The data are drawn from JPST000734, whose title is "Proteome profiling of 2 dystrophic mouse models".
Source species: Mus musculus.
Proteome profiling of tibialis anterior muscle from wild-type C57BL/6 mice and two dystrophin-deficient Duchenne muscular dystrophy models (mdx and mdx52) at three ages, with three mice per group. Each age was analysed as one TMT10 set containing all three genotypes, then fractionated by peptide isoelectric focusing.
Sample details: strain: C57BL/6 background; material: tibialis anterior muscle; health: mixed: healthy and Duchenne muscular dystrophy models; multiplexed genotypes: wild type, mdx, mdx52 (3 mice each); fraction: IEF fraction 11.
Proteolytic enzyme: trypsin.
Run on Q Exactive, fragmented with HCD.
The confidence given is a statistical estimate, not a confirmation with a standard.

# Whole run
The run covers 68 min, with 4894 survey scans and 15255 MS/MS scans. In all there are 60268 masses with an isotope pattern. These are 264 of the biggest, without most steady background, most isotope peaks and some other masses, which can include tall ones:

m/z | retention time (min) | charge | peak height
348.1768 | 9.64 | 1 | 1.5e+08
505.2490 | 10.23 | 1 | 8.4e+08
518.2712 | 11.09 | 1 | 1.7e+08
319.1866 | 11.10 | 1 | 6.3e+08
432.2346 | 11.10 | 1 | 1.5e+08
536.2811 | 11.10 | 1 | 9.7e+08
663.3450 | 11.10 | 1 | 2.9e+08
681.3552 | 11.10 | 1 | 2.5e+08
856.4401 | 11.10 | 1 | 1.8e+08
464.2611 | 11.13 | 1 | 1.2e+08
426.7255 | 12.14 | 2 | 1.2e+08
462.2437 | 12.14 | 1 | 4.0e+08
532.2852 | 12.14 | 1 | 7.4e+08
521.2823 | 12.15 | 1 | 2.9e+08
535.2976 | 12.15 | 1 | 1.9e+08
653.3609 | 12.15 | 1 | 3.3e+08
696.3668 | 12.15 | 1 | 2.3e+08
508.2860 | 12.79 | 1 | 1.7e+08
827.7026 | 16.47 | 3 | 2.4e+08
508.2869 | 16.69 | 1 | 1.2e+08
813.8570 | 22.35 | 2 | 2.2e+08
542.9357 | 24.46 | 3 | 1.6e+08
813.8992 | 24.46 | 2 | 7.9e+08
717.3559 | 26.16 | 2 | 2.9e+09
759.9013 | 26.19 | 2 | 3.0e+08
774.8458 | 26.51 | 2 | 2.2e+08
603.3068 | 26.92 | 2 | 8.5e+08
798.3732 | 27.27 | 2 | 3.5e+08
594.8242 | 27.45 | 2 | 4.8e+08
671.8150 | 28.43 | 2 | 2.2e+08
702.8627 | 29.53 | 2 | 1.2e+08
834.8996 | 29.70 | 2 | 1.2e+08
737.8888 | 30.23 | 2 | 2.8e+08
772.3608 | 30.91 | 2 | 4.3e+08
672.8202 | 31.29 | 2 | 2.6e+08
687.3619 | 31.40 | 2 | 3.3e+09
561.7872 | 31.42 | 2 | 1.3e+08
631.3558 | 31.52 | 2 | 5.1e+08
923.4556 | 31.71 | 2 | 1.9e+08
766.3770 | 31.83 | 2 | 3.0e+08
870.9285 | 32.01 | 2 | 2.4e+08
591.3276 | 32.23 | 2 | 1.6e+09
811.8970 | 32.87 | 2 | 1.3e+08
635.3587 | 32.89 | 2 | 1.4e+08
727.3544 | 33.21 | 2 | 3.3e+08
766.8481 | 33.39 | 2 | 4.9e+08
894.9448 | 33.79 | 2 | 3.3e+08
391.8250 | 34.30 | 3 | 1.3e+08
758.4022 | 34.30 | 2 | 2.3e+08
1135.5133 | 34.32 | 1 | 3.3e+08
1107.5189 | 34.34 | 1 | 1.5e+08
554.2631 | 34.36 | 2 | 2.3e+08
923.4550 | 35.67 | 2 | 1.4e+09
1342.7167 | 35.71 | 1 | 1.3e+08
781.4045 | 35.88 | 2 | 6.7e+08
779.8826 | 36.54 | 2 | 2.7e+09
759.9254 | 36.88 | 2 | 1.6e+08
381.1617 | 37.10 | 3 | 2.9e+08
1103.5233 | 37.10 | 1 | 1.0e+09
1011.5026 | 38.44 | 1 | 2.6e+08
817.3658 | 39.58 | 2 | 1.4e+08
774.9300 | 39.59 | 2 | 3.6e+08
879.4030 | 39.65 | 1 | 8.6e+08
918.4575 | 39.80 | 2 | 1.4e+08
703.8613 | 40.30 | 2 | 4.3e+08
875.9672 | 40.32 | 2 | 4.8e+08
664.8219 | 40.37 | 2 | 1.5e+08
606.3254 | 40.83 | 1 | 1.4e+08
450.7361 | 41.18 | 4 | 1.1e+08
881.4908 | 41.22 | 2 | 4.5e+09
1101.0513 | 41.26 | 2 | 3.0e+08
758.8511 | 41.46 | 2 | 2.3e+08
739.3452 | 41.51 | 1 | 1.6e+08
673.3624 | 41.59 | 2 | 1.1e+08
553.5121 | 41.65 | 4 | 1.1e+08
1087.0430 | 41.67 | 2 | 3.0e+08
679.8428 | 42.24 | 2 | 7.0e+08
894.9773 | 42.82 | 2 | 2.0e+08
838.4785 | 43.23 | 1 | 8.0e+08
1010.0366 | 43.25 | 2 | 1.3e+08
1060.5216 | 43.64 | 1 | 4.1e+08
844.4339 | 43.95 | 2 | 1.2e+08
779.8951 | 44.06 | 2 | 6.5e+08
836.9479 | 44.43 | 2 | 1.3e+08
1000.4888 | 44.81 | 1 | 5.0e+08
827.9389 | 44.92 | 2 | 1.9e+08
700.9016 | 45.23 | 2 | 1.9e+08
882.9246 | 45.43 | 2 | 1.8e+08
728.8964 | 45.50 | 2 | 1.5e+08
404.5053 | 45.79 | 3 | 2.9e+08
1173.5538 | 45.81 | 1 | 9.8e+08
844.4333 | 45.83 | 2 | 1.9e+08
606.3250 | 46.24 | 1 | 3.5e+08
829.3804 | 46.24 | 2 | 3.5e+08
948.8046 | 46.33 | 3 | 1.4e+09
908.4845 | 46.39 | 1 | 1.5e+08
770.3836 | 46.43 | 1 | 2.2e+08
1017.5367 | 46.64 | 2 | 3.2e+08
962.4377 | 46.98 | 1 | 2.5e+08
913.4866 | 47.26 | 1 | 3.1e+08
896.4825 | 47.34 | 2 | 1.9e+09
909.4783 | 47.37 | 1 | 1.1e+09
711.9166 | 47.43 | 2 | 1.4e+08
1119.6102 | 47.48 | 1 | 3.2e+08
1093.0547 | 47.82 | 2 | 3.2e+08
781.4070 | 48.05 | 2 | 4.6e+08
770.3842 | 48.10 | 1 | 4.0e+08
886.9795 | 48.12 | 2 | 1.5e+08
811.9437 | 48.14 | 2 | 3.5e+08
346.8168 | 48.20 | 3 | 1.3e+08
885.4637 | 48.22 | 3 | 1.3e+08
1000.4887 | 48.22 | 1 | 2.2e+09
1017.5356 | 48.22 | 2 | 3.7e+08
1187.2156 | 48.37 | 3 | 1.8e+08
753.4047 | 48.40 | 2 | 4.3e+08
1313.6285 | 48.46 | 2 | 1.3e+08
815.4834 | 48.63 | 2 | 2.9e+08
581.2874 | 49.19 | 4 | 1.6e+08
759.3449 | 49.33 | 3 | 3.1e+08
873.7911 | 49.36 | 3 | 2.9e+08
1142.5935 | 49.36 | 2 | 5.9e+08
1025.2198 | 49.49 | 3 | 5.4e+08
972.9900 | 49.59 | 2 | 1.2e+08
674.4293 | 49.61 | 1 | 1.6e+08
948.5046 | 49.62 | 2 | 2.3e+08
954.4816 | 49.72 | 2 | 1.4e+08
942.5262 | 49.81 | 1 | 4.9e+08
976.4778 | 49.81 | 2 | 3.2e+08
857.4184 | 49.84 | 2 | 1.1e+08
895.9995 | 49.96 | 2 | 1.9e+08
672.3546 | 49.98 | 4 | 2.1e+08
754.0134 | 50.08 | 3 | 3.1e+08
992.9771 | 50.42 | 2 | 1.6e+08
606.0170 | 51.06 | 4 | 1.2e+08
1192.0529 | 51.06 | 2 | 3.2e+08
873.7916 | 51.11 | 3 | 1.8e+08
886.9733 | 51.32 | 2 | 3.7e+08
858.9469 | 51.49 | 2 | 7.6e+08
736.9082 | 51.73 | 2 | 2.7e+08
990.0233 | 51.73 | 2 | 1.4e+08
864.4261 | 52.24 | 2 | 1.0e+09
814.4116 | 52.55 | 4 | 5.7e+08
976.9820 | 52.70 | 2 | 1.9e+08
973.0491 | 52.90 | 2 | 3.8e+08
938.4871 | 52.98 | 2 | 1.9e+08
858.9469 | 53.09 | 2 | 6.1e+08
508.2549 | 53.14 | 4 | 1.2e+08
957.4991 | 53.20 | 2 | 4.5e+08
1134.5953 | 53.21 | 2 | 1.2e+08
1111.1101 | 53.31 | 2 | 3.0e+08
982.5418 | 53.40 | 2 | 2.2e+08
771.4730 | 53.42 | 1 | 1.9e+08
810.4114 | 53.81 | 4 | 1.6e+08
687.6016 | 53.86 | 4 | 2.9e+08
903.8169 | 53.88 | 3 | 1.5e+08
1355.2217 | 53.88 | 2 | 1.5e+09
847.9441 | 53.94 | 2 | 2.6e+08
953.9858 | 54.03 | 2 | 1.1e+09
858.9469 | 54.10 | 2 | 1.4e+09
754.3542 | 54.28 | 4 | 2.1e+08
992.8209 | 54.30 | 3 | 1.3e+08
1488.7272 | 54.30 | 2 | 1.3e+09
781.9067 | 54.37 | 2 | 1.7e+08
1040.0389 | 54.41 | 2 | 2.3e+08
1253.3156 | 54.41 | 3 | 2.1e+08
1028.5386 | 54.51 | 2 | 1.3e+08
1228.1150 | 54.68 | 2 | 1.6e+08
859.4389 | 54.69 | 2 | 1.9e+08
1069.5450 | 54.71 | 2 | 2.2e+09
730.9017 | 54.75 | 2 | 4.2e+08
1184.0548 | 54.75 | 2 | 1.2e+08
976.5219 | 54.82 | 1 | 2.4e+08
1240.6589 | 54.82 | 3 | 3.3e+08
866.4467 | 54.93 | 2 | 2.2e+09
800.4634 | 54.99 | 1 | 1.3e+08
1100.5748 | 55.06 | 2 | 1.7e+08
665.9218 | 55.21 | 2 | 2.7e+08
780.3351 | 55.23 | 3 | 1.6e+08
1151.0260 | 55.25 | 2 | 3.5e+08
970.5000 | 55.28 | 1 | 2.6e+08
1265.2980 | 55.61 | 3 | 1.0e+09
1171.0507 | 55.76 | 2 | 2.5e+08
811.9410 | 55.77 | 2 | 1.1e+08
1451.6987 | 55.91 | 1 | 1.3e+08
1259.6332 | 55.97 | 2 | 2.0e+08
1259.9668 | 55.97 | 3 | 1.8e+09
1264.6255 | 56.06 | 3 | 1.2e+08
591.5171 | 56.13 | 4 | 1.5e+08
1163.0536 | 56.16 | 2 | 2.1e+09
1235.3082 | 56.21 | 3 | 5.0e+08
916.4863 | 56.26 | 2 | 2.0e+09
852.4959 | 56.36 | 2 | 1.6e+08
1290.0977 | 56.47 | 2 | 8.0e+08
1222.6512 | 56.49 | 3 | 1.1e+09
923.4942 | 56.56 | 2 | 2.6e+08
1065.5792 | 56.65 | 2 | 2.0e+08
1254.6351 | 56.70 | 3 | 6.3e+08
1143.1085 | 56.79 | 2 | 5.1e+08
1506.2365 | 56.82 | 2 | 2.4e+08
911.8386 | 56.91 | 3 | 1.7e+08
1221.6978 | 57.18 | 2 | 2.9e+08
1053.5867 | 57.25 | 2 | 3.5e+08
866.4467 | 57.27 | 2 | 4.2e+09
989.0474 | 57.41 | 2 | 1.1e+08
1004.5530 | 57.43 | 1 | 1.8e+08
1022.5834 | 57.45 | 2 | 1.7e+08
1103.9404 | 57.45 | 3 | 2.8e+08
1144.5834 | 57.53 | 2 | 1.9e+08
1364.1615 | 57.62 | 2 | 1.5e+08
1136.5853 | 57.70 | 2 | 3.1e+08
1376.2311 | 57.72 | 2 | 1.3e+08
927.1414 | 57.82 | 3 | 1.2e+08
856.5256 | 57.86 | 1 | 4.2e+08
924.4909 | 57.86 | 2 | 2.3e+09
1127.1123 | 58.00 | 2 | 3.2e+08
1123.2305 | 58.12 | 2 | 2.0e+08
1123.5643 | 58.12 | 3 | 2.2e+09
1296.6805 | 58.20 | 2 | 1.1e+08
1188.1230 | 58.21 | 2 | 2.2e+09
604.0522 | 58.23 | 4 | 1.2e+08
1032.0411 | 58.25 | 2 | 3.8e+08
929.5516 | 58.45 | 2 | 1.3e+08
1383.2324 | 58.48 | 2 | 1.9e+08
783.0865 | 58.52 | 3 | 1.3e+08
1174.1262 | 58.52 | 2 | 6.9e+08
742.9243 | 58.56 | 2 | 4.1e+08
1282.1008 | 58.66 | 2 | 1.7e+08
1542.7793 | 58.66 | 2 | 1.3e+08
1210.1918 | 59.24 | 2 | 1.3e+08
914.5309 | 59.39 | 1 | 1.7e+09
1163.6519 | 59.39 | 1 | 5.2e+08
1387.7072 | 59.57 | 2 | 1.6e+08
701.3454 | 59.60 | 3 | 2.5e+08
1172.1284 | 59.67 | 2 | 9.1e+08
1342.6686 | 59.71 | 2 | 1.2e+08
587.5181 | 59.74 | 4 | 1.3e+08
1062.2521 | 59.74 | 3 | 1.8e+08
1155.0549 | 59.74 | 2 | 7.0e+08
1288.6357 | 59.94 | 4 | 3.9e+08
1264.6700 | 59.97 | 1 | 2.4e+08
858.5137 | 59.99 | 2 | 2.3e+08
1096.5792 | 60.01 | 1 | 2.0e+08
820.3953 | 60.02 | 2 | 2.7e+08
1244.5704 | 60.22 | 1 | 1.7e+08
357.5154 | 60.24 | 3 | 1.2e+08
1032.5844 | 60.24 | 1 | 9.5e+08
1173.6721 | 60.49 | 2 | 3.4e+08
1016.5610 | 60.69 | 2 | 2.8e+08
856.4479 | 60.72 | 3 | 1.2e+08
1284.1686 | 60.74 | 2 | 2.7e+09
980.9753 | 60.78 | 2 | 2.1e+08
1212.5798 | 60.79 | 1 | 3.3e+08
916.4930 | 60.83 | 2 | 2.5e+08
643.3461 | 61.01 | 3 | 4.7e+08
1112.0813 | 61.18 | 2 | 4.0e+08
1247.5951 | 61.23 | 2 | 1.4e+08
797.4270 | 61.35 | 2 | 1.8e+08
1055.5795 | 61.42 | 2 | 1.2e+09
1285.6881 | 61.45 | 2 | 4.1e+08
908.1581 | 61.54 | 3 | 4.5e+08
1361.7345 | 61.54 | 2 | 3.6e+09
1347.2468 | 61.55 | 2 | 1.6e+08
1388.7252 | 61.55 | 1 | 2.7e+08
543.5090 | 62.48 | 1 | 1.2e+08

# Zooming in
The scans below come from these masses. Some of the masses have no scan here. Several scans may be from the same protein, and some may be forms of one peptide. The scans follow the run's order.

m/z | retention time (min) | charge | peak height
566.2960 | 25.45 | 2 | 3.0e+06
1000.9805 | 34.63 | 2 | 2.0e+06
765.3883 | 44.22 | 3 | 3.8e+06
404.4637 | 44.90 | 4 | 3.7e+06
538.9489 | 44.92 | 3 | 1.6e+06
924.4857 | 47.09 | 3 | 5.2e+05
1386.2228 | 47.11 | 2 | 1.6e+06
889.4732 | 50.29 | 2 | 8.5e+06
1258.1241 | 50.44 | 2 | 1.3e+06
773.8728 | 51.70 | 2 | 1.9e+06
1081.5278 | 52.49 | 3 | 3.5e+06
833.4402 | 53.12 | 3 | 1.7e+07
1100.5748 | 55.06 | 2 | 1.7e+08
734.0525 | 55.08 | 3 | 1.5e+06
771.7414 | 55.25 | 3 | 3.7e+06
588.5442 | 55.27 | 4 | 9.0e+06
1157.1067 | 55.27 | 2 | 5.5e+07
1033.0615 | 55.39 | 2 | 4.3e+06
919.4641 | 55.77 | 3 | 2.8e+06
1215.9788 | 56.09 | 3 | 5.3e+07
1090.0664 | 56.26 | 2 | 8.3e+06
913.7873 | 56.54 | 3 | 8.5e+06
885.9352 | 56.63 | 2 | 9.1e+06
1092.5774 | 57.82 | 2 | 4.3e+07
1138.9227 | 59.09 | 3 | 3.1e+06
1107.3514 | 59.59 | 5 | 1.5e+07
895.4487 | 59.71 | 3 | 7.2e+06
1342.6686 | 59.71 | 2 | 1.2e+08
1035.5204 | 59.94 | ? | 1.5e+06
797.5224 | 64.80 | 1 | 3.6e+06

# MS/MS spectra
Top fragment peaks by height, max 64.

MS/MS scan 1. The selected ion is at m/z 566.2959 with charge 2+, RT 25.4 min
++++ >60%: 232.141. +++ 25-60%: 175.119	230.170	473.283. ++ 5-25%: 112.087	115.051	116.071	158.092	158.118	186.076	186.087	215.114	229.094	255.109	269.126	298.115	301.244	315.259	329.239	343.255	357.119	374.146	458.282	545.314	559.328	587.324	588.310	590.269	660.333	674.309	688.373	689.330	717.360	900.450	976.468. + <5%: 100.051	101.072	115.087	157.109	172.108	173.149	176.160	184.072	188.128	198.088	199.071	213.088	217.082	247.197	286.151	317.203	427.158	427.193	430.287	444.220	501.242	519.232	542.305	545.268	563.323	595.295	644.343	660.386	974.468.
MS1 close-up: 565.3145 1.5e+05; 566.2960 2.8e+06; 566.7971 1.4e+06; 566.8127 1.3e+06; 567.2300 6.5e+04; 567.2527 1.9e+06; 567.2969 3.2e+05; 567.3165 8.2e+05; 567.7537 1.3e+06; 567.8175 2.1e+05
ID: (+229.16)-LDETPDGR
Match probability: 0.99
Source protein: Glycerol-3-phosphate acyltransferase 1, mitochondrial (Gpam, Q61586)
Peak assignments:
mz,ion
112.087,immonium R-NH3
157.109,y1-H2O
158.092,y1-NH3
175.119,y1
213.088,internal-PD
215.114,y2-NH3
230.170,tag ion
232.141,y2
315.259,a1
343.255,b1
427.193,y4-NH3
430.287,a2
444.220,y4
458.282,b2
545.268,y5
559.328,a3
587.324,b3
674.309,y6
688.373,b4
900.450,b6

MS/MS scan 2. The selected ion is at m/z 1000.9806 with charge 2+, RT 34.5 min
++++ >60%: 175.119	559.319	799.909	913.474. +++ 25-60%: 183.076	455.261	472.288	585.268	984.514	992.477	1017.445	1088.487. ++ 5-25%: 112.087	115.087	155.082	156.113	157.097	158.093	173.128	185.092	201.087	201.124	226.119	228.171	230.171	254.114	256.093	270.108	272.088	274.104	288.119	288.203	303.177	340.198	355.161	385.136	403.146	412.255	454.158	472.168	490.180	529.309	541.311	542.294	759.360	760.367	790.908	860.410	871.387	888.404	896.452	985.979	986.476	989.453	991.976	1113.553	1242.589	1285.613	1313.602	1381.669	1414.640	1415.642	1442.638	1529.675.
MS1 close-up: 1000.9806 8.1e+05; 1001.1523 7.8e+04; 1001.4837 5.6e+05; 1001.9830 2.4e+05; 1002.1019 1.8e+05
ID: (+42.01)-SASDSIREEAPGAESPSLR
Match probability: 0.99
Source protein: Transmembrane and ubiquitin-like domain-containing protein 1 (Tmub1, Q9JMG3)
Peak assignments:
mz,ion
112.087,immonium R-NH3
155.082,internal-PG
157.097,internal-SP-CO
158.093,y1-NH3
173.128,internal-SI-CO
175.119,y1
183.076,b2-H2O
185.092,internal-SP
201.087,b2
201.124,internal-SI
226.119,internal-APG
256.093,internal-ASD-H2O
270.108,b3-H2O
274.104,internal-ASD
288.119,b3
288.203,y2
355.161,internal-EAPG
385.136,b4-H2O
403.146,b4
455.261,y4-NH3
472.168,b5-H2O
472.288,y4
490.180,b5
541.311,y5-H2O
542.294,y5-NH3
559.319,y5
759.360,b7
790.908,y15-H2O^2
799.909,y15^2
860.410,a8
871.387,b8-NH3
888.404,b8
896.452,y9-NH3
913.474,y9
984.514,y10
989.453,a9
991.976,precursor-H2O^2
992.477,precursor-H2O^2+i
1017.445,b9
1088.487,b10
1113.553,y11
1242.589,y12
1313.602,b13
1381.669,y13-NH3
1414.640,a14
1415.642,a14+i
1442.638,b14
1529.675,b15

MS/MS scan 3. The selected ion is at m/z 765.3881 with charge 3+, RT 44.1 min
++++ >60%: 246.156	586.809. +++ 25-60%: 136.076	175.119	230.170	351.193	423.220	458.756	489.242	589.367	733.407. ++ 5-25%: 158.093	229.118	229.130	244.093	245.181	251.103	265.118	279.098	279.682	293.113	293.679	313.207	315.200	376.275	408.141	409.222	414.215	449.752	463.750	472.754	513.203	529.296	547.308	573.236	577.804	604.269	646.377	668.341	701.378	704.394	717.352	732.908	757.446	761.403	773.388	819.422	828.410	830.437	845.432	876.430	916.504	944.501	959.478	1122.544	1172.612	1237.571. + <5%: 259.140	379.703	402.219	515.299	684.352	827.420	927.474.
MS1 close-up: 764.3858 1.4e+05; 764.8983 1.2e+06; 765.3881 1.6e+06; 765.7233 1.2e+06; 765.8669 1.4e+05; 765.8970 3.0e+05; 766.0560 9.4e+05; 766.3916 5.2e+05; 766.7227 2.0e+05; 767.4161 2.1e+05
ID: (+229.16)-RAEDGSVIDYELIDQDAR
Match probability: 0.99
Source protein: Annexin A2 (Anxa2, P07356)
Peak assignments:
mz,ion
136.076,immonium Y
158.093,y1-NH3
175.119,y1
229.118,internal-ID
229.130,y2-NH3
230.170,tag ion
244.093,internal-DQ
246.156,y2
251.103,internal-DY-CO
265.118,internal-YE-CO
279.098,internal-DY
293.113,internal-YE
293.679,b3^2
351.193,b4^2
379.703,b5^2
408.141,internal-DYE
414.215,b6-H2O^2
423.220,b6^2
463.750,b7-H2O^2
472.754,b7^2
489.242,y4
529.296,b8^2
577.804,b9-H2O^2
586.809,b9^2
604.269,y5
668.341,b10^2
684.352,b4-NH3
701.378,b4
717.352,y6
827.420,b6-H2O
828.410,b6-NH3
830.437,y7
845.432,b6
916.504,a7
927.474,b7-NH3
944.501,b7
959.478,y8
1122.544,y9
1172.612,b9
1237.571,y10

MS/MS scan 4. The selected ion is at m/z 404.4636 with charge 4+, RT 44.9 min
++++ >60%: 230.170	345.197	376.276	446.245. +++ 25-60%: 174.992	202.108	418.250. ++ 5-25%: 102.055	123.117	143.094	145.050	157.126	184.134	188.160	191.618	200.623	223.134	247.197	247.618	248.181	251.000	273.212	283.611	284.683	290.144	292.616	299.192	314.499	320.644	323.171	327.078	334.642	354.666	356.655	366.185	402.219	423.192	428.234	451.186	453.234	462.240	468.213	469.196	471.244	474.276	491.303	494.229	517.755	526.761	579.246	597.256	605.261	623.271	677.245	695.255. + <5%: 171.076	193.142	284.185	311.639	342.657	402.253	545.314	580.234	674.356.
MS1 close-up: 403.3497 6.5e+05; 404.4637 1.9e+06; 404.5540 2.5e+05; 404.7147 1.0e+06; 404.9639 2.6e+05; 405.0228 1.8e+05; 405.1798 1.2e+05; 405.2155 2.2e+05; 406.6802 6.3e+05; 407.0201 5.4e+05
ID: (+229.16)-DTVEVALEDK(+229.16) plus a calcium ion in place of two protons (+37.947 Da), site not determined
Match probability: 0.90
Source protein: Filamin-C (Flnc, Q8VHX6)
Peak assignments:
mz,ion
102.055,immonium E
230.170,tag ion
320.644,y3-H2O^2
345.197,b1
376.276,y1
418.250,a2
428.234,b2-H2O
446.245,b2
451.186,internal-VALE(+37.95)
462.240,y6-H2O^2
471.244,y6^2
474.276,y2-NH3
491.303,y2
526.761,y7-H2O^2
545.314,b3
674.356,b4

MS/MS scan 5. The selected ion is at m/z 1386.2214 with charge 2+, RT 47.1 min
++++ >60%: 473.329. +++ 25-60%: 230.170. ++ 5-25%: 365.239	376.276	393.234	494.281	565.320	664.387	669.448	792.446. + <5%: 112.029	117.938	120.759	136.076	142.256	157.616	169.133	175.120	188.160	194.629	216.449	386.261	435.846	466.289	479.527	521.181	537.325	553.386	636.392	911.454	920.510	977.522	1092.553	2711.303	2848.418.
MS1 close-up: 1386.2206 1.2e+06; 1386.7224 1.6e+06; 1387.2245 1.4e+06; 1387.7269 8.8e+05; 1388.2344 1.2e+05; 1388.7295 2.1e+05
ID: (+229.16)-YTAVQQGN(+0.98)M(+15.99)AVTVTYGGDPVPK(+229.16)
Match probability: 0.90
Source protein: Filamin-C (Flnc, Q8VHX6)
Peak assignments:
mz,ion
136.076,immonium Y
230.170,tag ion
365.239,a1
376.276,y1
393.234,b1
466.289,a2
473.329,y2
494.281,b2
537.325,a3
565.320,b3
636.392,a4
664.387,b4
669.448,y4
792.446,b5
920.510,b6
977.522,b7
1092.553,b8

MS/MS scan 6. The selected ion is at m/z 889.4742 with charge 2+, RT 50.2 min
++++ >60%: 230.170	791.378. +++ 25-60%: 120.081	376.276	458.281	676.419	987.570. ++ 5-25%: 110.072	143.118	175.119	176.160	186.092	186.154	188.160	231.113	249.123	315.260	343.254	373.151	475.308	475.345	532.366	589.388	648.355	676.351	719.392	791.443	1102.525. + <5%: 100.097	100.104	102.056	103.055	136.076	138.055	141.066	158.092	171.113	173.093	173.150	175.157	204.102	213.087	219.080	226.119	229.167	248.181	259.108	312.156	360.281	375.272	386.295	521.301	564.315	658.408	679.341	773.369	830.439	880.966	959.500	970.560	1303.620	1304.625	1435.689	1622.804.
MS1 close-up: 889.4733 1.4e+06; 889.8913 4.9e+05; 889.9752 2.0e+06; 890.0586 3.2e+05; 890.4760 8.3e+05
ID: (+229.16)-LDW(+31.99)DPVDSGGVK(+229.16)
Match probability: 0.90
Source protein: Uncharacterized protein C6orf47 homolog (D17h6s53e, Q9Z1R4)
Peak assignments:
mz,ion
213.087,internal-DP
230.170,tag ion
312.156,internal-DPV
315.260,a1
343.254,b1
376.276,y1
458.281,b2
475.345,y2
532.366,y3
589.388,y4
648.355,a3
658.408,y5-H2O
676.351,b3
676.419,y5
773.369,b4-H2O
791.378,b4
791.443,y6
880.966,precursor-NH3^2
987.570,y8
1102.525,b7
1435.689,y11

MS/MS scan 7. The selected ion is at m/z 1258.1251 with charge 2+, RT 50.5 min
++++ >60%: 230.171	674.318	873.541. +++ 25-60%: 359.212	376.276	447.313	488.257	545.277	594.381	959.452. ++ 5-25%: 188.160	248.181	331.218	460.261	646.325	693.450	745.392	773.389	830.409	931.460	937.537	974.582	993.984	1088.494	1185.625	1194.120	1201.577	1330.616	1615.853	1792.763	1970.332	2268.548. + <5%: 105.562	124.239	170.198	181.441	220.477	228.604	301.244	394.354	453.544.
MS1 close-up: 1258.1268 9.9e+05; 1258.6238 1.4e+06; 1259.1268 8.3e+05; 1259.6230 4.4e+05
ID: (+229.16)-EEGEVGEEIEM(+15.99)TPM(+15.99)VFAK(+229.16)
Match probability: 0.99
Source protein: Alpha-protein kinase 3 (Alpk3, Q924C5)
Peak assignments:
mz,ion
230.171,tag ion
331.218,a1
359.212,b1
376.276,y1
447.313,y2
460.261,a2
488.257,b2
545.277,b3
594.381,y3
646.325,a4
674.318,b4
693.450,y4
745.392,a5
773.389,b5
830.409,b6
873.541,y6-CH4SO
931.460,a7
937.537,y6
959.452,b7
974.582,y7-CH4SO
1088.494,b8
1185.625,y8
1201.577,b9
1330.616,b10

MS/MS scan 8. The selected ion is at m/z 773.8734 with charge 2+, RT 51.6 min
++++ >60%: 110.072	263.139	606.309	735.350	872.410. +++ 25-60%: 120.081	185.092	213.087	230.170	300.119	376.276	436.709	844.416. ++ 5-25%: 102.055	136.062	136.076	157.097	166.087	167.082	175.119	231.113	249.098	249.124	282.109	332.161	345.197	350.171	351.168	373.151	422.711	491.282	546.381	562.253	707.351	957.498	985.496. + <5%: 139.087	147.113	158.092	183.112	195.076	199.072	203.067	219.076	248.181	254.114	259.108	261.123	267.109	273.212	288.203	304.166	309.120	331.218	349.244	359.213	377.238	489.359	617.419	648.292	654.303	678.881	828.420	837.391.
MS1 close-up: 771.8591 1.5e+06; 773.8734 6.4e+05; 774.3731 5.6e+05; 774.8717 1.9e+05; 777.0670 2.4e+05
ID: (+229.16)-FNDEHIPDSPF
Match probability: 0.99
Source protein: Filamin-C (Flnc, Q8VHX6)
Peak assignments:
mz,ion
102.055,immonium E
110.072,immonium H
120.081,immonium F
157.097,internal-SP-CO
166.087,y1
167.082,internal-SP-H2O
185.092,internal-SP
203.067,internal-DS
213.087,internal-PD
230.170,tag ion
249.098,internal-EH-H2O
263.139,y2
267.109,internal-EH
282.109,internal-PDS-H2O
300.119,internal-PDS
332.161,y3-H2O
349.244,a1
350.171,y3
377.238,b1
436.709,b5^2
491.282,b2
562.253,y5
606.309,b3
707.351,a4
735.350,b4
844.416,a5
872.410,b5
957.498,a6
985.496,b6

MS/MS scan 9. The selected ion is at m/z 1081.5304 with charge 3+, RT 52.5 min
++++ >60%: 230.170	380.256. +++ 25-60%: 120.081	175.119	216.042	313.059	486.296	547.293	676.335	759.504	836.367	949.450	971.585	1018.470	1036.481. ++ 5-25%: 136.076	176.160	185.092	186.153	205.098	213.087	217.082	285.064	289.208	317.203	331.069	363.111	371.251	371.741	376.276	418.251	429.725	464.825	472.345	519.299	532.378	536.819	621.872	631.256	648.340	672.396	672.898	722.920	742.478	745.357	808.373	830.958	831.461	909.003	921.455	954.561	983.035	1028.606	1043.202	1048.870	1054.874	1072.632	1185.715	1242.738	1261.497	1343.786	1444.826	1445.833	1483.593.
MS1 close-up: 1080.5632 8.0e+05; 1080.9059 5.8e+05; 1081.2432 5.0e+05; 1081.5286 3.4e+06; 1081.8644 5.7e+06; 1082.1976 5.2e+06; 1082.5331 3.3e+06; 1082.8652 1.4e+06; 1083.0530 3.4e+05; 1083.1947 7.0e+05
ID: (+229.16)-STEEC(+57.02)LSY(+79.97)FGVSETTGLTPDQVK(+229.16)R
Match probability: 0.98
Source protein: Sarcoplasmic/endoplasmic reticulum calcium ATPase 1 (Atp2a1, Q8R429)
Peak assignments:
mz,ion
120.081,immonium F
136.076,immonium Y
175.119,y1
185.092,internal-PD-CO
205.098,internal-FG
213.087,internal-PD
216.042,immonium Y(ph)
217.082,internal-SE
230.170,tag ion
289.208,a1
313.059,internal-SY(+79.97)-H2O
317.203,b1
331.069,internal-SY(+79.97)
371.741,y4-NH3^2
380.256,y4^2
418.251,b2
486.296,y6^2
519.299,a3
532.378,y2
536.819,y7^2
547.293,b3
621.872,y9^2
648.340,a4
672.396,y10^2
672.898,y10^2+i
676.335,b4
722.920,y11^2
742.478,y4-NH3
759.504,y4
808.373,a5
830.958,y13^2
831.461,y13^2+i
836.367,b5
909.003,y15^2
921.455,a6
949.450,b6
954.561,y6-NH3
971.585,y6
1018.470,b7-H2O
1036.481,b7
1048.870,precursor-H3PO4^3
1072.632,y7
1185.715,y8
1242.738,y9
1261.497,b8-H2O
1343.786,y10
1444.826,y11
1445.833,y11+i
1483.593,b10

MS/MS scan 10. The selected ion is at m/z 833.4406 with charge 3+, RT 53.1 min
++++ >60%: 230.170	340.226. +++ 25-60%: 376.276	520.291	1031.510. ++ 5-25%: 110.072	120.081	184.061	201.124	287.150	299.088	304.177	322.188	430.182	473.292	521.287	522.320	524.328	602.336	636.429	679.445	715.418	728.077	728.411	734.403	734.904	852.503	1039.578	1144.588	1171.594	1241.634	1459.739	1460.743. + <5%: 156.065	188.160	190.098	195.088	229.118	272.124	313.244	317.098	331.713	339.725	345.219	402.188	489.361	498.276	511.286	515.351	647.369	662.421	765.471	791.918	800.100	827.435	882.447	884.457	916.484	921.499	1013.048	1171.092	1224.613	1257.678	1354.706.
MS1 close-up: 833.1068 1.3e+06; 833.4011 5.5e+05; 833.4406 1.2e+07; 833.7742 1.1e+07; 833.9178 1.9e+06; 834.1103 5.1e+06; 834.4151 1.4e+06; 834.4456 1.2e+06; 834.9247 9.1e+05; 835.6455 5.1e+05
ID: (+229.16)-TDLEK(+100.02)DIISDTSGDFRK(+229.16)
Match probability: 0.40
Source protein: Annexin A2 (Anxa2, P07356), if the peptide is right
Peak assignments:
mz,ion
120.081,immonium F
201.124,internal-IS
229.118,internal-DL
230.170,tag ion
304.177,internal-FR
331.713,y3-NH3^2
340.226,y3^2
376.276,y1
511.286,y7-H2O^2
515.351,y2-NH3
520.291,y7^2
662.421,y3-NH3
679.445,y3
734.403,y11^2
734.904,y11^2+i
791.918,y12^2
827.435,precursor-H2O^3
916.484,b5
921.499,y6-NH3
1031.510,b6
1039.578,y7
1144.588,b7
1224.613,y9-NH3
1241.634,y9
1257.678,b8
1354.706,y10
1459.739,b10
1460.743,b10+i

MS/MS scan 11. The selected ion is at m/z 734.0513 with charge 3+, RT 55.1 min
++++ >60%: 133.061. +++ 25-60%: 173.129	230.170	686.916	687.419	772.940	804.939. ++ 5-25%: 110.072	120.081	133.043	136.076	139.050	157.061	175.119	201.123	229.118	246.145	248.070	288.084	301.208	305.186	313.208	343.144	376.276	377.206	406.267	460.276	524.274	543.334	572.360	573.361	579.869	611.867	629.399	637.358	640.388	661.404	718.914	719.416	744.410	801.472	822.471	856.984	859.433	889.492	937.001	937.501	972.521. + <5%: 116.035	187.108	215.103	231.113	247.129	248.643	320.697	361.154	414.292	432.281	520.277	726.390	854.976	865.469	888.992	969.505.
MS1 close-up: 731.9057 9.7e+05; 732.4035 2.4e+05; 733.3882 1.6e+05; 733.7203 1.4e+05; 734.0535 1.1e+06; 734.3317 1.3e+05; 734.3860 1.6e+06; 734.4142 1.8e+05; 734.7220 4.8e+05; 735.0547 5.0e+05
ID: (+229.16)-M(+15.99)FIIDK(+229.16)VDGDVC(+57.02)SLN
Match probability: 0.99
Source protein: Sarcoplasmic/endoplasmic reticulum calcium ATPase 1 (Atp2a1, Q8R429)
Peak assignments:
mz,ion
116.035,y1-NH3
120.081,immonium F
133.043,immonium C(cam)
133.061,y1
229.118,y2-NH3
230.170,tag ion
246.145,y2
288.084,internal-DGD
343.144,internal-C(+57.02)SL-H2O
361.154,internal-C(+57.02)SL
377.206,b1
460.276,b2-CH4SO
524.274,b2
572.360,internal-DK(+229.16)V
573.361,b3-CH4SO
611.867,b6^2
637.358,b3
661.404,b7^2
718.914,b8^2
719.416,b8^2+i
801.472,b5-CH4SO
804.939,b10^2
865.469,b5

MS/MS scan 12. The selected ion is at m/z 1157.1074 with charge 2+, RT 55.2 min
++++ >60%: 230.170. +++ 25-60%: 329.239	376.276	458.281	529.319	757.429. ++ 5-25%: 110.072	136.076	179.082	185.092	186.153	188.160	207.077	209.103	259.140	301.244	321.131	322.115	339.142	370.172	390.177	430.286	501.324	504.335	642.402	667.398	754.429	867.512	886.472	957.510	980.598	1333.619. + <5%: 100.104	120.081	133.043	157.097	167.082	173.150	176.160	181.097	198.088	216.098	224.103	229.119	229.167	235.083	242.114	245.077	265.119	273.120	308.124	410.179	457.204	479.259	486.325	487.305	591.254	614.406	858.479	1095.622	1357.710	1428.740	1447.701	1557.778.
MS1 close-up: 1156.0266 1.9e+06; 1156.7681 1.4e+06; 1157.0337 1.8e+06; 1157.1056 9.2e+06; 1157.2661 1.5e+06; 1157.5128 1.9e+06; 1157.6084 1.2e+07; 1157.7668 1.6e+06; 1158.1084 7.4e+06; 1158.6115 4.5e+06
ID: (+229.16)-VEALDEAC(+57.02)TDLLSYQK(+229.16)
Match probability: 0.99
Source protein: Phosphorylase b kinase regulatory subunit alpha, skeletal muscle isoform (Phka1, P18826)
Peak assignments:
mz,ion
133.043,immonium C(cam)
136.076,immonium Y
229.119,internal-LD
230.170,tag ion
245.077,internal-DE
301.244,a1
329.239,b1
376.276,y1
430.286,a2
458.281,b2
486.325,y2-H2O
487.305,y2-NH3
501.324,a3
504.335,y2
529.319,b3
614.406,a4
642.402,b4
667.398,y3
754.429,y4
757.429,b5
858.479,a6
867.512,y5
886.472,b6
957.510,b7
980.598,y6
1095.622,y7
1333.619,b10

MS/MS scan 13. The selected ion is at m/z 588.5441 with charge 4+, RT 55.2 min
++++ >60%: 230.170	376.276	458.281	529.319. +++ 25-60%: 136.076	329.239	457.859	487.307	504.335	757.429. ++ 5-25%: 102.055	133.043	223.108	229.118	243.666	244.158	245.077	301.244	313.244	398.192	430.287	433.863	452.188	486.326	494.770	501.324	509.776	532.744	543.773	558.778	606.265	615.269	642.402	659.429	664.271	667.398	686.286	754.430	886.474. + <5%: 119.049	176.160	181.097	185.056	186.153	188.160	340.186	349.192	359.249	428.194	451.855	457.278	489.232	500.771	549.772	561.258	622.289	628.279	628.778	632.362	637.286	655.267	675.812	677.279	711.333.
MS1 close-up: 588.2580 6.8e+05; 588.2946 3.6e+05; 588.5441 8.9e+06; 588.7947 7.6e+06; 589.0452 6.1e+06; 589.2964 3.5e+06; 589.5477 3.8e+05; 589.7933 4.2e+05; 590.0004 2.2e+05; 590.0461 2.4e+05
Against scan 12, the neutral mass is about 37.95 Da heavier. Recurring here: scan 12's b3, b4, b5, b6, y1, y2, y3 and y4.
ID: (+229.16)-VEALDEAC(+57.02)TDLLSYQK(+229.16) with a calcium ion in place of two protons (+37.947 Da); the site is not settled
Match probability: 0.90
Source protein: Phosphorylase b kinase regulatory subunit alpha, skeletal muscle isoform (Phka1, P18826)
Peak assignments:
mz,ion
102.055,immonium E
133.043,immonium C(cam)
136.076,immonium Y
229.118,internal-LD
230.170,tag ion
244.158,y2-NH3^2
245.077,internal-DE
301.244,a1
329.239,b1
359.249,y1-NH3
376.276,y1
430.287,a2
458.281,b2
486.326,y2-H2O
487.307,y2-NH3
501.324,a3
504.335,y2
529.319,b3
558.778,y7-NH3^2
642.402,b4
667.398,y3
754.430,y4
757.429,b5
886.474,b6

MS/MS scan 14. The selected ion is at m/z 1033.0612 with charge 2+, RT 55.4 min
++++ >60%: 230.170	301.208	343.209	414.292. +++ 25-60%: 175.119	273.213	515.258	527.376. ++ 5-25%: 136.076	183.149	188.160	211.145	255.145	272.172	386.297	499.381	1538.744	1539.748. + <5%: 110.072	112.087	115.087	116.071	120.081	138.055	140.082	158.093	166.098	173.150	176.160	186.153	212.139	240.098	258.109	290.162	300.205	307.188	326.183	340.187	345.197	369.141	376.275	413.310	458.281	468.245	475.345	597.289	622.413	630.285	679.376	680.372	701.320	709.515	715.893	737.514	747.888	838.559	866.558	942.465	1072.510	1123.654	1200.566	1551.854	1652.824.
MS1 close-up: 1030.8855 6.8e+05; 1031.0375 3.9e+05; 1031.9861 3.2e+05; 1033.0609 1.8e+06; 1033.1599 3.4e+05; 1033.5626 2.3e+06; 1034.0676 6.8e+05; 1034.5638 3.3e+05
ID: (+229.16)-ALLPLEQELQADGDAPR
Match probability: 0.99
Source protein: Peroxisome biogenesis factor 10 (Pex10, B1AUE5)
Peak assignments:
mz,ion
112.087,immonium R-NH3
158.093,y1-NH3
175.119,y1
183.149,internal-LP-CO
211.145,internal-LP
230.170,tag ion
240.098,internal-EQ-H2O
255.145,y2-NH3
258.109,internal-EQ
272.172,y2
273.213,a1
301.208,b1
326.183,y3-NH3
340.187,internal-PLE
343.209,y3
386.297,a2
414.292,b2
468.245,internal-PLEQ
499.381,a3
515.258,y5
527.376,b3
597.289,internal-PLEQE
630.285,y6
701.320,y7
709.515,a5
737.514,b5
838.559,a6
866.558,b6
942.465,y9
1123.654,b8
1538.744,y14
1539.748,y14+i

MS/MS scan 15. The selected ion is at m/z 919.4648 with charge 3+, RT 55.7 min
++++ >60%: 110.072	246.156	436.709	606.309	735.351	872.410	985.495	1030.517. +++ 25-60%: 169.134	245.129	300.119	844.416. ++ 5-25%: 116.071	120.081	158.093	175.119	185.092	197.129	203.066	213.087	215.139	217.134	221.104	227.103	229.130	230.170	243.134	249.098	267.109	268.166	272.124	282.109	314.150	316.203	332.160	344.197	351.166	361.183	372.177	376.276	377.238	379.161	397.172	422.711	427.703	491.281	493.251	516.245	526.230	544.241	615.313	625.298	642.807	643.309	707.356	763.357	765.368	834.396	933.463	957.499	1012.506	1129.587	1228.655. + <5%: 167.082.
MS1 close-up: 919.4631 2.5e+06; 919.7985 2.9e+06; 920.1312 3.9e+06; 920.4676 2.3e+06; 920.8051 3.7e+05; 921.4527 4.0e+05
Against scan 8, this peptide measures about 1209.64 Da heavier. The peaks in common include scan 8's b1, b2, b3, b4, b5, b5^2 and b6.
ID: (+229.16)-FNDEHIPDSPFVVPVASLSDDAR
Match probability: 0.99
Source protein: Filamin-C (Flnc, Q8VHX6)
Peak assignments:
mz,ion
110.072,immonium H
120.081,immonium F
158.093,y1-NH3
167.082,internal-SP-H2O
169.134,internal-VP-CO
175.119,y1
185.092,internal-SP
197.129,internal-VP
203.066,internal-DS
213.087,internal-PD
217.134,internal-PF-CO
229.130,y2-NH3
230.170,tag ion
245.129,internal-PF
246.156,y2
249.098,internal-EH-H2O
267.109,internal-EH
268.166,internal-PVA
282.109,internal-PDS-H2O
300.119,internal-PDS
314.150,internal-SPF-H2O
332.160,internal-SPF
344.197,internal-PFV
361.183,y3
377.238,b1
397.172,internal-PDSP
427.703,b5-H2O^2
436.709,b5^2
491.281,b2
493.251,b6^2
544.241,internal-PDSPF
606.309,b3
642.807,b9^2
643.309,internal-PDSPFV
707.356,a4
735.351,b4
763.357,y7
834.396,y8
844.416,a5
872.410,b5
933.463,y9
957.499,a6
985.495,b6
1012.506,y10-H2O
1030.517,y10
1129.587,y11
1228.655,y12

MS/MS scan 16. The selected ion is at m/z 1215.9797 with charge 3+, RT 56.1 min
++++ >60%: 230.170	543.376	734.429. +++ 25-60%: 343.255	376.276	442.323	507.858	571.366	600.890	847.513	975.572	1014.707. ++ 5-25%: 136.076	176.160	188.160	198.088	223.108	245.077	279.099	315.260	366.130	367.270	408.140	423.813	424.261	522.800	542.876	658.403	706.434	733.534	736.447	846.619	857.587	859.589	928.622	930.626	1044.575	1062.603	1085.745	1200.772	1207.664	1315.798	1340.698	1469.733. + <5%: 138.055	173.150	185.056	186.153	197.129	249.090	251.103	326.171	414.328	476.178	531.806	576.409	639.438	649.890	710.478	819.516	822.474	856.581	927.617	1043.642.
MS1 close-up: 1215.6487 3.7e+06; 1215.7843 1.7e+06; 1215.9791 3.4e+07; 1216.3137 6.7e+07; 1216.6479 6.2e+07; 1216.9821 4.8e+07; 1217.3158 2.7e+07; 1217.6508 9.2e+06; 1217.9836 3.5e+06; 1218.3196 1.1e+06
ID: (+229.16)-IVEYLQSYDEITAM(+15.99)TGDGVN(+0.98)DAPALK(+229.16)K(+229.16)
Match probability: 0.99
Source protein: Sarcoplasmic/endoplasmic reticulum calcium ATPase 1 (Atp2a1, Q8R429)
Peak assignments:
mz,ion
136.076,immonium Y
223.108,internal-SY-CO
230.170,tag ion
245.077,internal-DE
249.090,internal-M(+15.99)T
251.103,internal-SY
279.099,internal-YD
315.260,a1
343.255,b1
366.130,internal-SYD
367.270,y2^2
376.276,y1
408.140,internal-YDE
414.328,a2
423.813,y3^2
442.323,b2
507.858,y5^2
543.376,y6^2
571.366,b3
600.890,y7^2
639.438,internal-PALK(+229.16)
649.890,y8-NH3^2
658.403,y8^2
706.434,a4
733.534,y2
734.429,b4
736.447,y10^2
819.516,a5
822.474,y12^2
846.619,y3
847.513,b5
975.572,b6
1014.707,y5
1062.603,b7
1085.745,y6
1200.772,y7
1207.664,b8-H2O
1315.798,y8
1340.698,b9
1469.733,b10

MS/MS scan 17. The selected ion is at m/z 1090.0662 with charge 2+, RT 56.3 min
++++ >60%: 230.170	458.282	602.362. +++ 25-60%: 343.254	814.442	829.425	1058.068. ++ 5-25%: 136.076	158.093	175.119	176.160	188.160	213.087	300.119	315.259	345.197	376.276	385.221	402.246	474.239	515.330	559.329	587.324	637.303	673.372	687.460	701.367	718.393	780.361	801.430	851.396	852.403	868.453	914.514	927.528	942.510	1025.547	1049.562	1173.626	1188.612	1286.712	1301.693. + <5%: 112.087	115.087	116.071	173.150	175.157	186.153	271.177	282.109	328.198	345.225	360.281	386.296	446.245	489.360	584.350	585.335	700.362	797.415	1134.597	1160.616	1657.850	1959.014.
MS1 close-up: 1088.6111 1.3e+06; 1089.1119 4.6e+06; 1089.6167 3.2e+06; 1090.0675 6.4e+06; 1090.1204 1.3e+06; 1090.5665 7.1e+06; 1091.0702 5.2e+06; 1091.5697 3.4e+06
ID: (+229.16)-IDENQLM(+15.99)YLPDSIGGLR
Match probability: 0.99
Source protein: Erbin (Erbin, Q80TH2)
Peak assignments:
mz,ion
112.087,immonium R-NH3
136.076,immonium Y
158.093,y1-NH3
175.119,y1
213.087,internal-PD
230.170,tag ion
271.177,y2-NH3
282.109,internal-PDS-H2O
300.119,internal-PDS
315.259,a1
328.198,y3-NH3
343.254,b1
345.225,y3
385.221,y4-NH3
402.246,y4
458.282,b2
515.330,y5
559.329,a3
584.350,y6-H2O
585.335,y6-NH3
587.324,b3
602.362,y6
673.372,a4
700.362,y7-NH3
701.367,b4
797.415,y8-NH3
801.430,a5
814.442,y8
829.425,b5
914.514,a6
927.528,y9
942.510,b6
1025.547,b7-CH4SO
1058.068,precursor-CH4SO^2
1173.626,y11-CH4SO
1188.612,b8-CH4SO
1286.712,y12-CH4SO
1301.693,b9-CH4SO
1657.850,y15-CH4SO

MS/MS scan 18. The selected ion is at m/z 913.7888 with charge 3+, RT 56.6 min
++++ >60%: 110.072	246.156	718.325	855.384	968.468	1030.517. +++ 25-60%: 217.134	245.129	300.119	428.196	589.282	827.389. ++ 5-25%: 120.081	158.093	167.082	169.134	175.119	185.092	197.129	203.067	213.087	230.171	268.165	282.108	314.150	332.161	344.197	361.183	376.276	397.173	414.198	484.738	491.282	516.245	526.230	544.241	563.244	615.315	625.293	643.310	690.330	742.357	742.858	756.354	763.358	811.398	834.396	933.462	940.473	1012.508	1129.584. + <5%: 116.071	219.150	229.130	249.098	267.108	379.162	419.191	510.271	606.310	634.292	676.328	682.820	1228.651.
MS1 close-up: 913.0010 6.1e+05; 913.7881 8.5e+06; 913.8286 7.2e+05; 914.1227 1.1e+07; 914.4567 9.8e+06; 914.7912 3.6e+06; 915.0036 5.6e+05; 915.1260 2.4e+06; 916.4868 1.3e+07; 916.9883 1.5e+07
ID: unidentified

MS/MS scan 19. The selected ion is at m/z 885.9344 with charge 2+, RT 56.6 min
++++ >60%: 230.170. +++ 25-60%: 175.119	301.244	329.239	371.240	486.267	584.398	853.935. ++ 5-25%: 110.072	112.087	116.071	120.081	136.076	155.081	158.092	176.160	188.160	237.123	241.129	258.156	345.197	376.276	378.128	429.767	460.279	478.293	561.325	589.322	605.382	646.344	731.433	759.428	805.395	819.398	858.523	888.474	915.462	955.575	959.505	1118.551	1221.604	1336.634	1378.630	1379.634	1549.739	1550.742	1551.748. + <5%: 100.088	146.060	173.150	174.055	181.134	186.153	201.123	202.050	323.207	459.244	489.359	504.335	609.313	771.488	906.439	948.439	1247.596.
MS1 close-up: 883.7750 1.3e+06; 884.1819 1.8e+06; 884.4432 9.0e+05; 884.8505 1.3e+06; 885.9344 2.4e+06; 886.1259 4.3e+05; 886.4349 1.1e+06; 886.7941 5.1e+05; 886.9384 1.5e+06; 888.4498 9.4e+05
ID: (+229.16)-VMEGLEAFDDLM(+15.99)R
Match probability: 0.99
Source protein: Prostaglandin E synthase 2 (Ptges2, Q8BWM0)
Peak assignments:
mz,ion
112.087,immonium R-NH3
120.081,immonium F
158.092,y1-NH3
175.119,y1
230.170,tag ion
258.156,y2-CH4SO
301.244,a1
329.239,b1
371.240,y3-CH4SO
378.128,internal-FDD
460.279,b2
486.267,y4-CH4SO
561.325,a3
589.322,b3
646.344,b4
731.433,a5
759.428,b5
819.398,y7-CH4SO
853.935,precursor-CH4SO^2
888.474,b6
948.439,y8-CH4SO
959.505,b7
1118.551,y10-CH4SO
1221.604,b9
1247.596,y11-CH4SO
1336.634,b10
1378.630,y12-CH4SO
1379.634,y12-CH4SO+i

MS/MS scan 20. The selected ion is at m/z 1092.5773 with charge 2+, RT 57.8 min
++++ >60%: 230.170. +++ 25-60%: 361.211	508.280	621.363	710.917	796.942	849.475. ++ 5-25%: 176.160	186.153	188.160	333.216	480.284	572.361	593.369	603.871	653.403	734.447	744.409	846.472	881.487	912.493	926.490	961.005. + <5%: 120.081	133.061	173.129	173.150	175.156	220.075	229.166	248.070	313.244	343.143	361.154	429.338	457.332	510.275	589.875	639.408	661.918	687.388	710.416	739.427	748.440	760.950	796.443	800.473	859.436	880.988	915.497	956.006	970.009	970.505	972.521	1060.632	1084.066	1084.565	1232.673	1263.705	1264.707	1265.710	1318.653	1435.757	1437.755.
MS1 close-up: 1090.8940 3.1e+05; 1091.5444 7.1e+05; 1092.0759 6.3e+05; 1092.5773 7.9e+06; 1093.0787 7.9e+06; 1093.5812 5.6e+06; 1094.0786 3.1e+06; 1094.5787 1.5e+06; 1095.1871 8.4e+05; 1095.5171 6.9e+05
Compared with scan 11, the neutral mass is about 15.99 Da lighter. The peaks in common include scan 11's y1. Moved by the same mass, divided by the ion's charge: scan 11's b1 to 361.211, b2 to 508.280, b3 to 621.363, b5 to 849.475, b7^2 to 653.403.
ID: (+229.16)-MFIIDK(+229.16)VDGDVC(+57.02)SLN
Match probability: 0.99
Source protein: Sarcoplasmic/endoplasmic reticulum calcium ATPase 1 (Atp2a1, Q8R429)
Peak assignments:
mz,ion
120.081,immonium F
133.061,y1
220.075,internal-C(+57.02)S-CO
230.170,tag ion
248.070,internal-C(+57.02)S
333.216,a1
343.143,internal-C(+57.02)SL-H2O
361.154,internal-C(+57.02)SL
361.211,b1
429.338,internal-K(+229.16)V-CO
457.332,internal-K(+229.16)V
480.284,a2
508.280,b2
572.361,internal-DK(+229.16)V
593.369,a3
621.363,b3
653.403,b7^2
687.388,internal-DK(+229.16)VD
710.917,b8^2
734.447,b4
739.427,b9^2
796.942,b10^2
846.472,b11^2
849.475,b5
926.490,b12^2
961.005,b13-H2O^2
970.009,b13^2
970.505,b13^2+i
1084.066,precursor-NH3^2
1084.565,precursor-NH3^2+i
1318.653,y10-NH3

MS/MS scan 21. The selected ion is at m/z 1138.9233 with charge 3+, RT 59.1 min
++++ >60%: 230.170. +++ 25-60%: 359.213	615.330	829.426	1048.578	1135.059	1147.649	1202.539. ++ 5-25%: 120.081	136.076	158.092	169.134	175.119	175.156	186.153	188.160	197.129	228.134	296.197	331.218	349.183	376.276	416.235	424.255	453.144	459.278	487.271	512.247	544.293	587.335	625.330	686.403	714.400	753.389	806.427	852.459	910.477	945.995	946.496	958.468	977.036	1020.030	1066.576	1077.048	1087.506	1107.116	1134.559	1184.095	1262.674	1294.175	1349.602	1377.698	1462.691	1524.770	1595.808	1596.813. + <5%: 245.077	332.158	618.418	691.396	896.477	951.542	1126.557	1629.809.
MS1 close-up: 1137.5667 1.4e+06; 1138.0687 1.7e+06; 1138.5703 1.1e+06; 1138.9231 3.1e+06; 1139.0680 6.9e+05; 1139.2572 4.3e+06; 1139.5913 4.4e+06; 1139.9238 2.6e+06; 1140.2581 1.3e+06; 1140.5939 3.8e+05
ID: (+229.16)-EGAGAVDEEDFIK(+229.16)AFDDVPVVQIYSSR
Match probability: 0.99
Source protein: CLIP-associating protein 1 (Clasp1, Q80TV8)
Peak assignments:
mz,ion
120.081,immonium F
136.076,immonium Y
158.092,y1-NH3
169.134,internal-VP-CO
175.119,y1
197.129,internal-VP
228.134,internal-VQ
230.170,tag ion
245.077,internal-DE
296.197,internal-VPV
331.218,a1
332.158,y3-NH3
349.183,y3
359.213,b1
416.235,b2
424.255,internal-PVVQ
459.278,a3
487.271,b3
512.247,y4
544.293,b4
587.335,a5
615.330,b5
618.418,internal-FIK(+229.16)
625.330,y5
686.403,a6
691.396,internal-K(+229.16)AFD
714.400,b6
753.389,y6
829.426,b7
852.459,y7
910.477,b13^2
945.995,b14^2
946.496,b14^2+i
958.468,b8
977.036,y15^2
1048.578,y9
1077.048,b16^2
1087.506,b9
1107.116,y17^2
1134.559,b17^2
1135.059,b17^2+i
1147.649,y10
1184.095,b18^2
1202.539,b10
1262.674,y11
1349.602,b11
1377.698,y12
1462.691,b12
1524.770,y13
1595.808,y14
1596.813,y14+i

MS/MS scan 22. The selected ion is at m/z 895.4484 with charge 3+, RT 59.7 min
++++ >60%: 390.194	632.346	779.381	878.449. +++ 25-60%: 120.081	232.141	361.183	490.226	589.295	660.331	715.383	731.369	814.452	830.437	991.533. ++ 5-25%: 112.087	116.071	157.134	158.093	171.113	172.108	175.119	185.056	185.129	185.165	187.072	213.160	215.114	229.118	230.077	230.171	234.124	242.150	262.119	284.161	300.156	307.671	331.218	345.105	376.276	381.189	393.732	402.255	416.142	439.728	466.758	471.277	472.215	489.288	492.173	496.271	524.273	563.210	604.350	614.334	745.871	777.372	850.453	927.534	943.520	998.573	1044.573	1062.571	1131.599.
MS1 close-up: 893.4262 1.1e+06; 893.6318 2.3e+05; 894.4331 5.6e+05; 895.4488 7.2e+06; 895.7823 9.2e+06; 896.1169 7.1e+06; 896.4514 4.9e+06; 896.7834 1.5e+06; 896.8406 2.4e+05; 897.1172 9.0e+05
ID: (+229.16)-TASE(+14.02)M(+15.99)VLADDNFSTIVAAVEEGR
Match probability: 0.90
Source protein: Sarcoplasmic/endoplasmic reticulum calcium ATPase 1 (Atp2a1, Q8R429) (or a close relative)
Peak assignments:
mz,ion
112.087,immonium R-NH3
120.081,immonium F
157.134,internal-LA-CO
158.093,y1-NH3
171.113,internal-VA
175.119,y1
185.129,internal-LA
185.165,internal-VL-CO
187.072,internal-AD
213.160,internal-VL
215.114,y2-NH3
229.118,internal-VE
230.077,internal-DN
230.171,tag ion
232.141,y2
234.124,internal-NF-CO
242.150,internal-VAA
262.119,internal-NF
300.156,internal-LAD
331.218,b1
345.105,internal-DDN
361.183,y3
402.255,b2
416.142,internal-ADDN
471.277,b3-H2O
472.215,y4-H2O
489.288,b3
490.226,y4
492.173,internal-DDNF
589.295,y5
604.350,a4
614.334,b4-H2O
632.346,b4
660.331,y6
715.383,b5-CH4SO
731.369,y7
779.381,b5
814.452,b6-CH4SO
830.437,y8
850.453,a6
878.449,b6
927.534,b7-CH4SO
943.520,y9
991.533,b7
998.573,b8-CH4SO
1044.573,y10
1062.571,b8
1131.599,y11

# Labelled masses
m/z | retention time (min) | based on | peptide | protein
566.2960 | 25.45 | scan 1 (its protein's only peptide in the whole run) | (+229.16)-LDETPDGR | Gpam (rests on one peptide)
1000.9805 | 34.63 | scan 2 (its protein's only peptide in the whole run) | (+42.01)-SASDSIREEAPGAESPSLR | Tmub1 (rests on one peptide)
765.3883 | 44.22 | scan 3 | (+229.16)-RAEDGSVIDYELIDQDAR | Anxa2
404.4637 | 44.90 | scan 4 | (+229.16)-DTVEVALEDK(+229.16) and a calcium ion in place of two protons (+37.947 Da), position not fixed by the fragments | Flnc
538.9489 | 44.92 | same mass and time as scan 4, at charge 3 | (+229.16)-DTVEVALEDK(+229.16) plus a calcium ion in place of two protons (+37.947 Da), site not determined | Flnc
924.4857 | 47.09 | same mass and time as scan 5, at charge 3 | (+229.16)-YTAVQQGN(+0.98)M(+15.99)AVTVTYGGDPVPK(+229.16) | Flnc
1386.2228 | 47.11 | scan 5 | (+229.16)-YTAVQQGN(+0.98)M(+15.99)AVTVTYGGDPVPK(+229.16) | Flnc
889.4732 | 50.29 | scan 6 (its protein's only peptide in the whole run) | (+229.16)-LDW(+31.99)DPVDSGGVK(+229.16) | D17h6s53e (rests on one peptide)
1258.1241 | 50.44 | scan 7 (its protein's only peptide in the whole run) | (+229.16)-EEGEVGEEIEM(+15.99)TPM(+15.99)VFAK(+229.16) | Alpk3 (rests on one peptide)
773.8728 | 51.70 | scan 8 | (+229.16)-FNDEHIPDSPF | Flnc
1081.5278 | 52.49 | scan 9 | (+229.16)-STEEC(+57.02)LSY(+79.97)FGVSETTGLTPDQVK(+229.16)R | Atp2a1
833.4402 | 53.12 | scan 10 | (+229.16)-TDLEK(+100.02)DIISDTSGDFRK(+229.16) (only a guess) | Anxa2, if the peptide is right
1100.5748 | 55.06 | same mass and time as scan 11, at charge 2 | (+229.16)-M(+15.99)FIIDK(+229.16)VDGDVC(+57.02)SLN | Atp2a1
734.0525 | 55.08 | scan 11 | (+229.16)-M(+15.99)FIIDK(+229.16)VDGDVC(+57.02)SLN | Atp2a1
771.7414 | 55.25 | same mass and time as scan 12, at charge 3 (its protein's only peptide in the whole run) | (+229.16)-VEALDEAC(+57.02)TDLLSYQK(+229.16) | Phka1 (rests on one peptide)
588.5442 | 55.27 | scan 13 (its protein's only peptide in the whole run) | (+229.16)-VEALDEAC(+57.02)TDLLSYQK(+229.16) plus a calcium ion in place of two protons (+37.947 Da), site not determined | Phka1 (rests on one peptide)
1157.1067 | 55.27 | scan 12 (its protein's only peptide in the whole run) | (+229.16)-VEALDEAC(+57.02)TDLLSYQK(+229.16) | Phka1 (rests on one peptide)
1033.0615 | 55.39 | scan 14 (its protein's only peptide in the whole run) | (+229.16)-ALLPLEQELQADGDAPR | Pex10 (rests on one peptide)
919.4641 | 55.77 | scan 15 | (+229.16)-FNDEHIPDSPFVVPVASLSDDAR | Flnc
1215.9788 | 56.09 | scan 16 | (+229.16)-IVEYLQSYDEITAM(+15.99)TGDGVN(+0.98)DAPALK(+229.16)K(+229.16) | Atp2a1
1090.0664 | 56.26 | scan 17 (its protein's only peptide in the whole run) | (+229.16)-IDENQLM(+15.99)YLPDSIGGLR | Erbin (rests on one peptide)
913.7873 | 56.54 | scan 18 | not assigned | -
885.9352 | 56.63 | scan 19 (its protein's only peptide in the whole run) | (+229.16)-VMEGLEAFDDLM(+15.99)R | Ptges2 (rests on one peptide)
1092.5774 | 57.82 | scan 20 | (+229.16)-MFIIDK(+229.16)VDGDVC(+57.02)SLN | Atp2a1
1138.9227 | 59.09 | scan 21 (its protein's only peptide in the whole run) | (+229.16)-EGAGAVDEEDFIK(+229.16)AFDDVPVVQIYSSR | Clasp1 (rests on one peptide)
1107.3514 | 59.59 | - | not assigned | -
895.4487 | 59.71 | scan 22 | (+229.16)-TASE(+14.02)M(+15.99)VLADDNFSTIVAAVEEGR | Atp2a1 (or a close relative)
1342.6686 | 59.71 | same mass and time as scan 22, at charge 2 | (+229.16)-TASE(+14.02)M(+15.99)VLADDNFSTIVAAVEEGR | Atp2a1 (or a close relative)
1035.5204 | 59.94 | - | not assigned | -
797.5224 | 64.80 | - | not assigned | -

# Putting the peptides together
- Scans 4, 5, 8 and 15: 4 peptides of Filamin-C (Flnc, Q8VHX6). These scans cover residues 423-432, 933-954 and 2388-2410 of its 2726 residues.
- Scans 9, 11, 16, 20 and 22: 4 peptides of Sarcoplasmic/endoplasmic reticulum calcium ATPase 1 (Atp2a1, Q8R429). These scans cover residues 8-31, 366-380, 687-713 and 729-751 of its 994 residues. 1 of the peptides could also come from a close relative.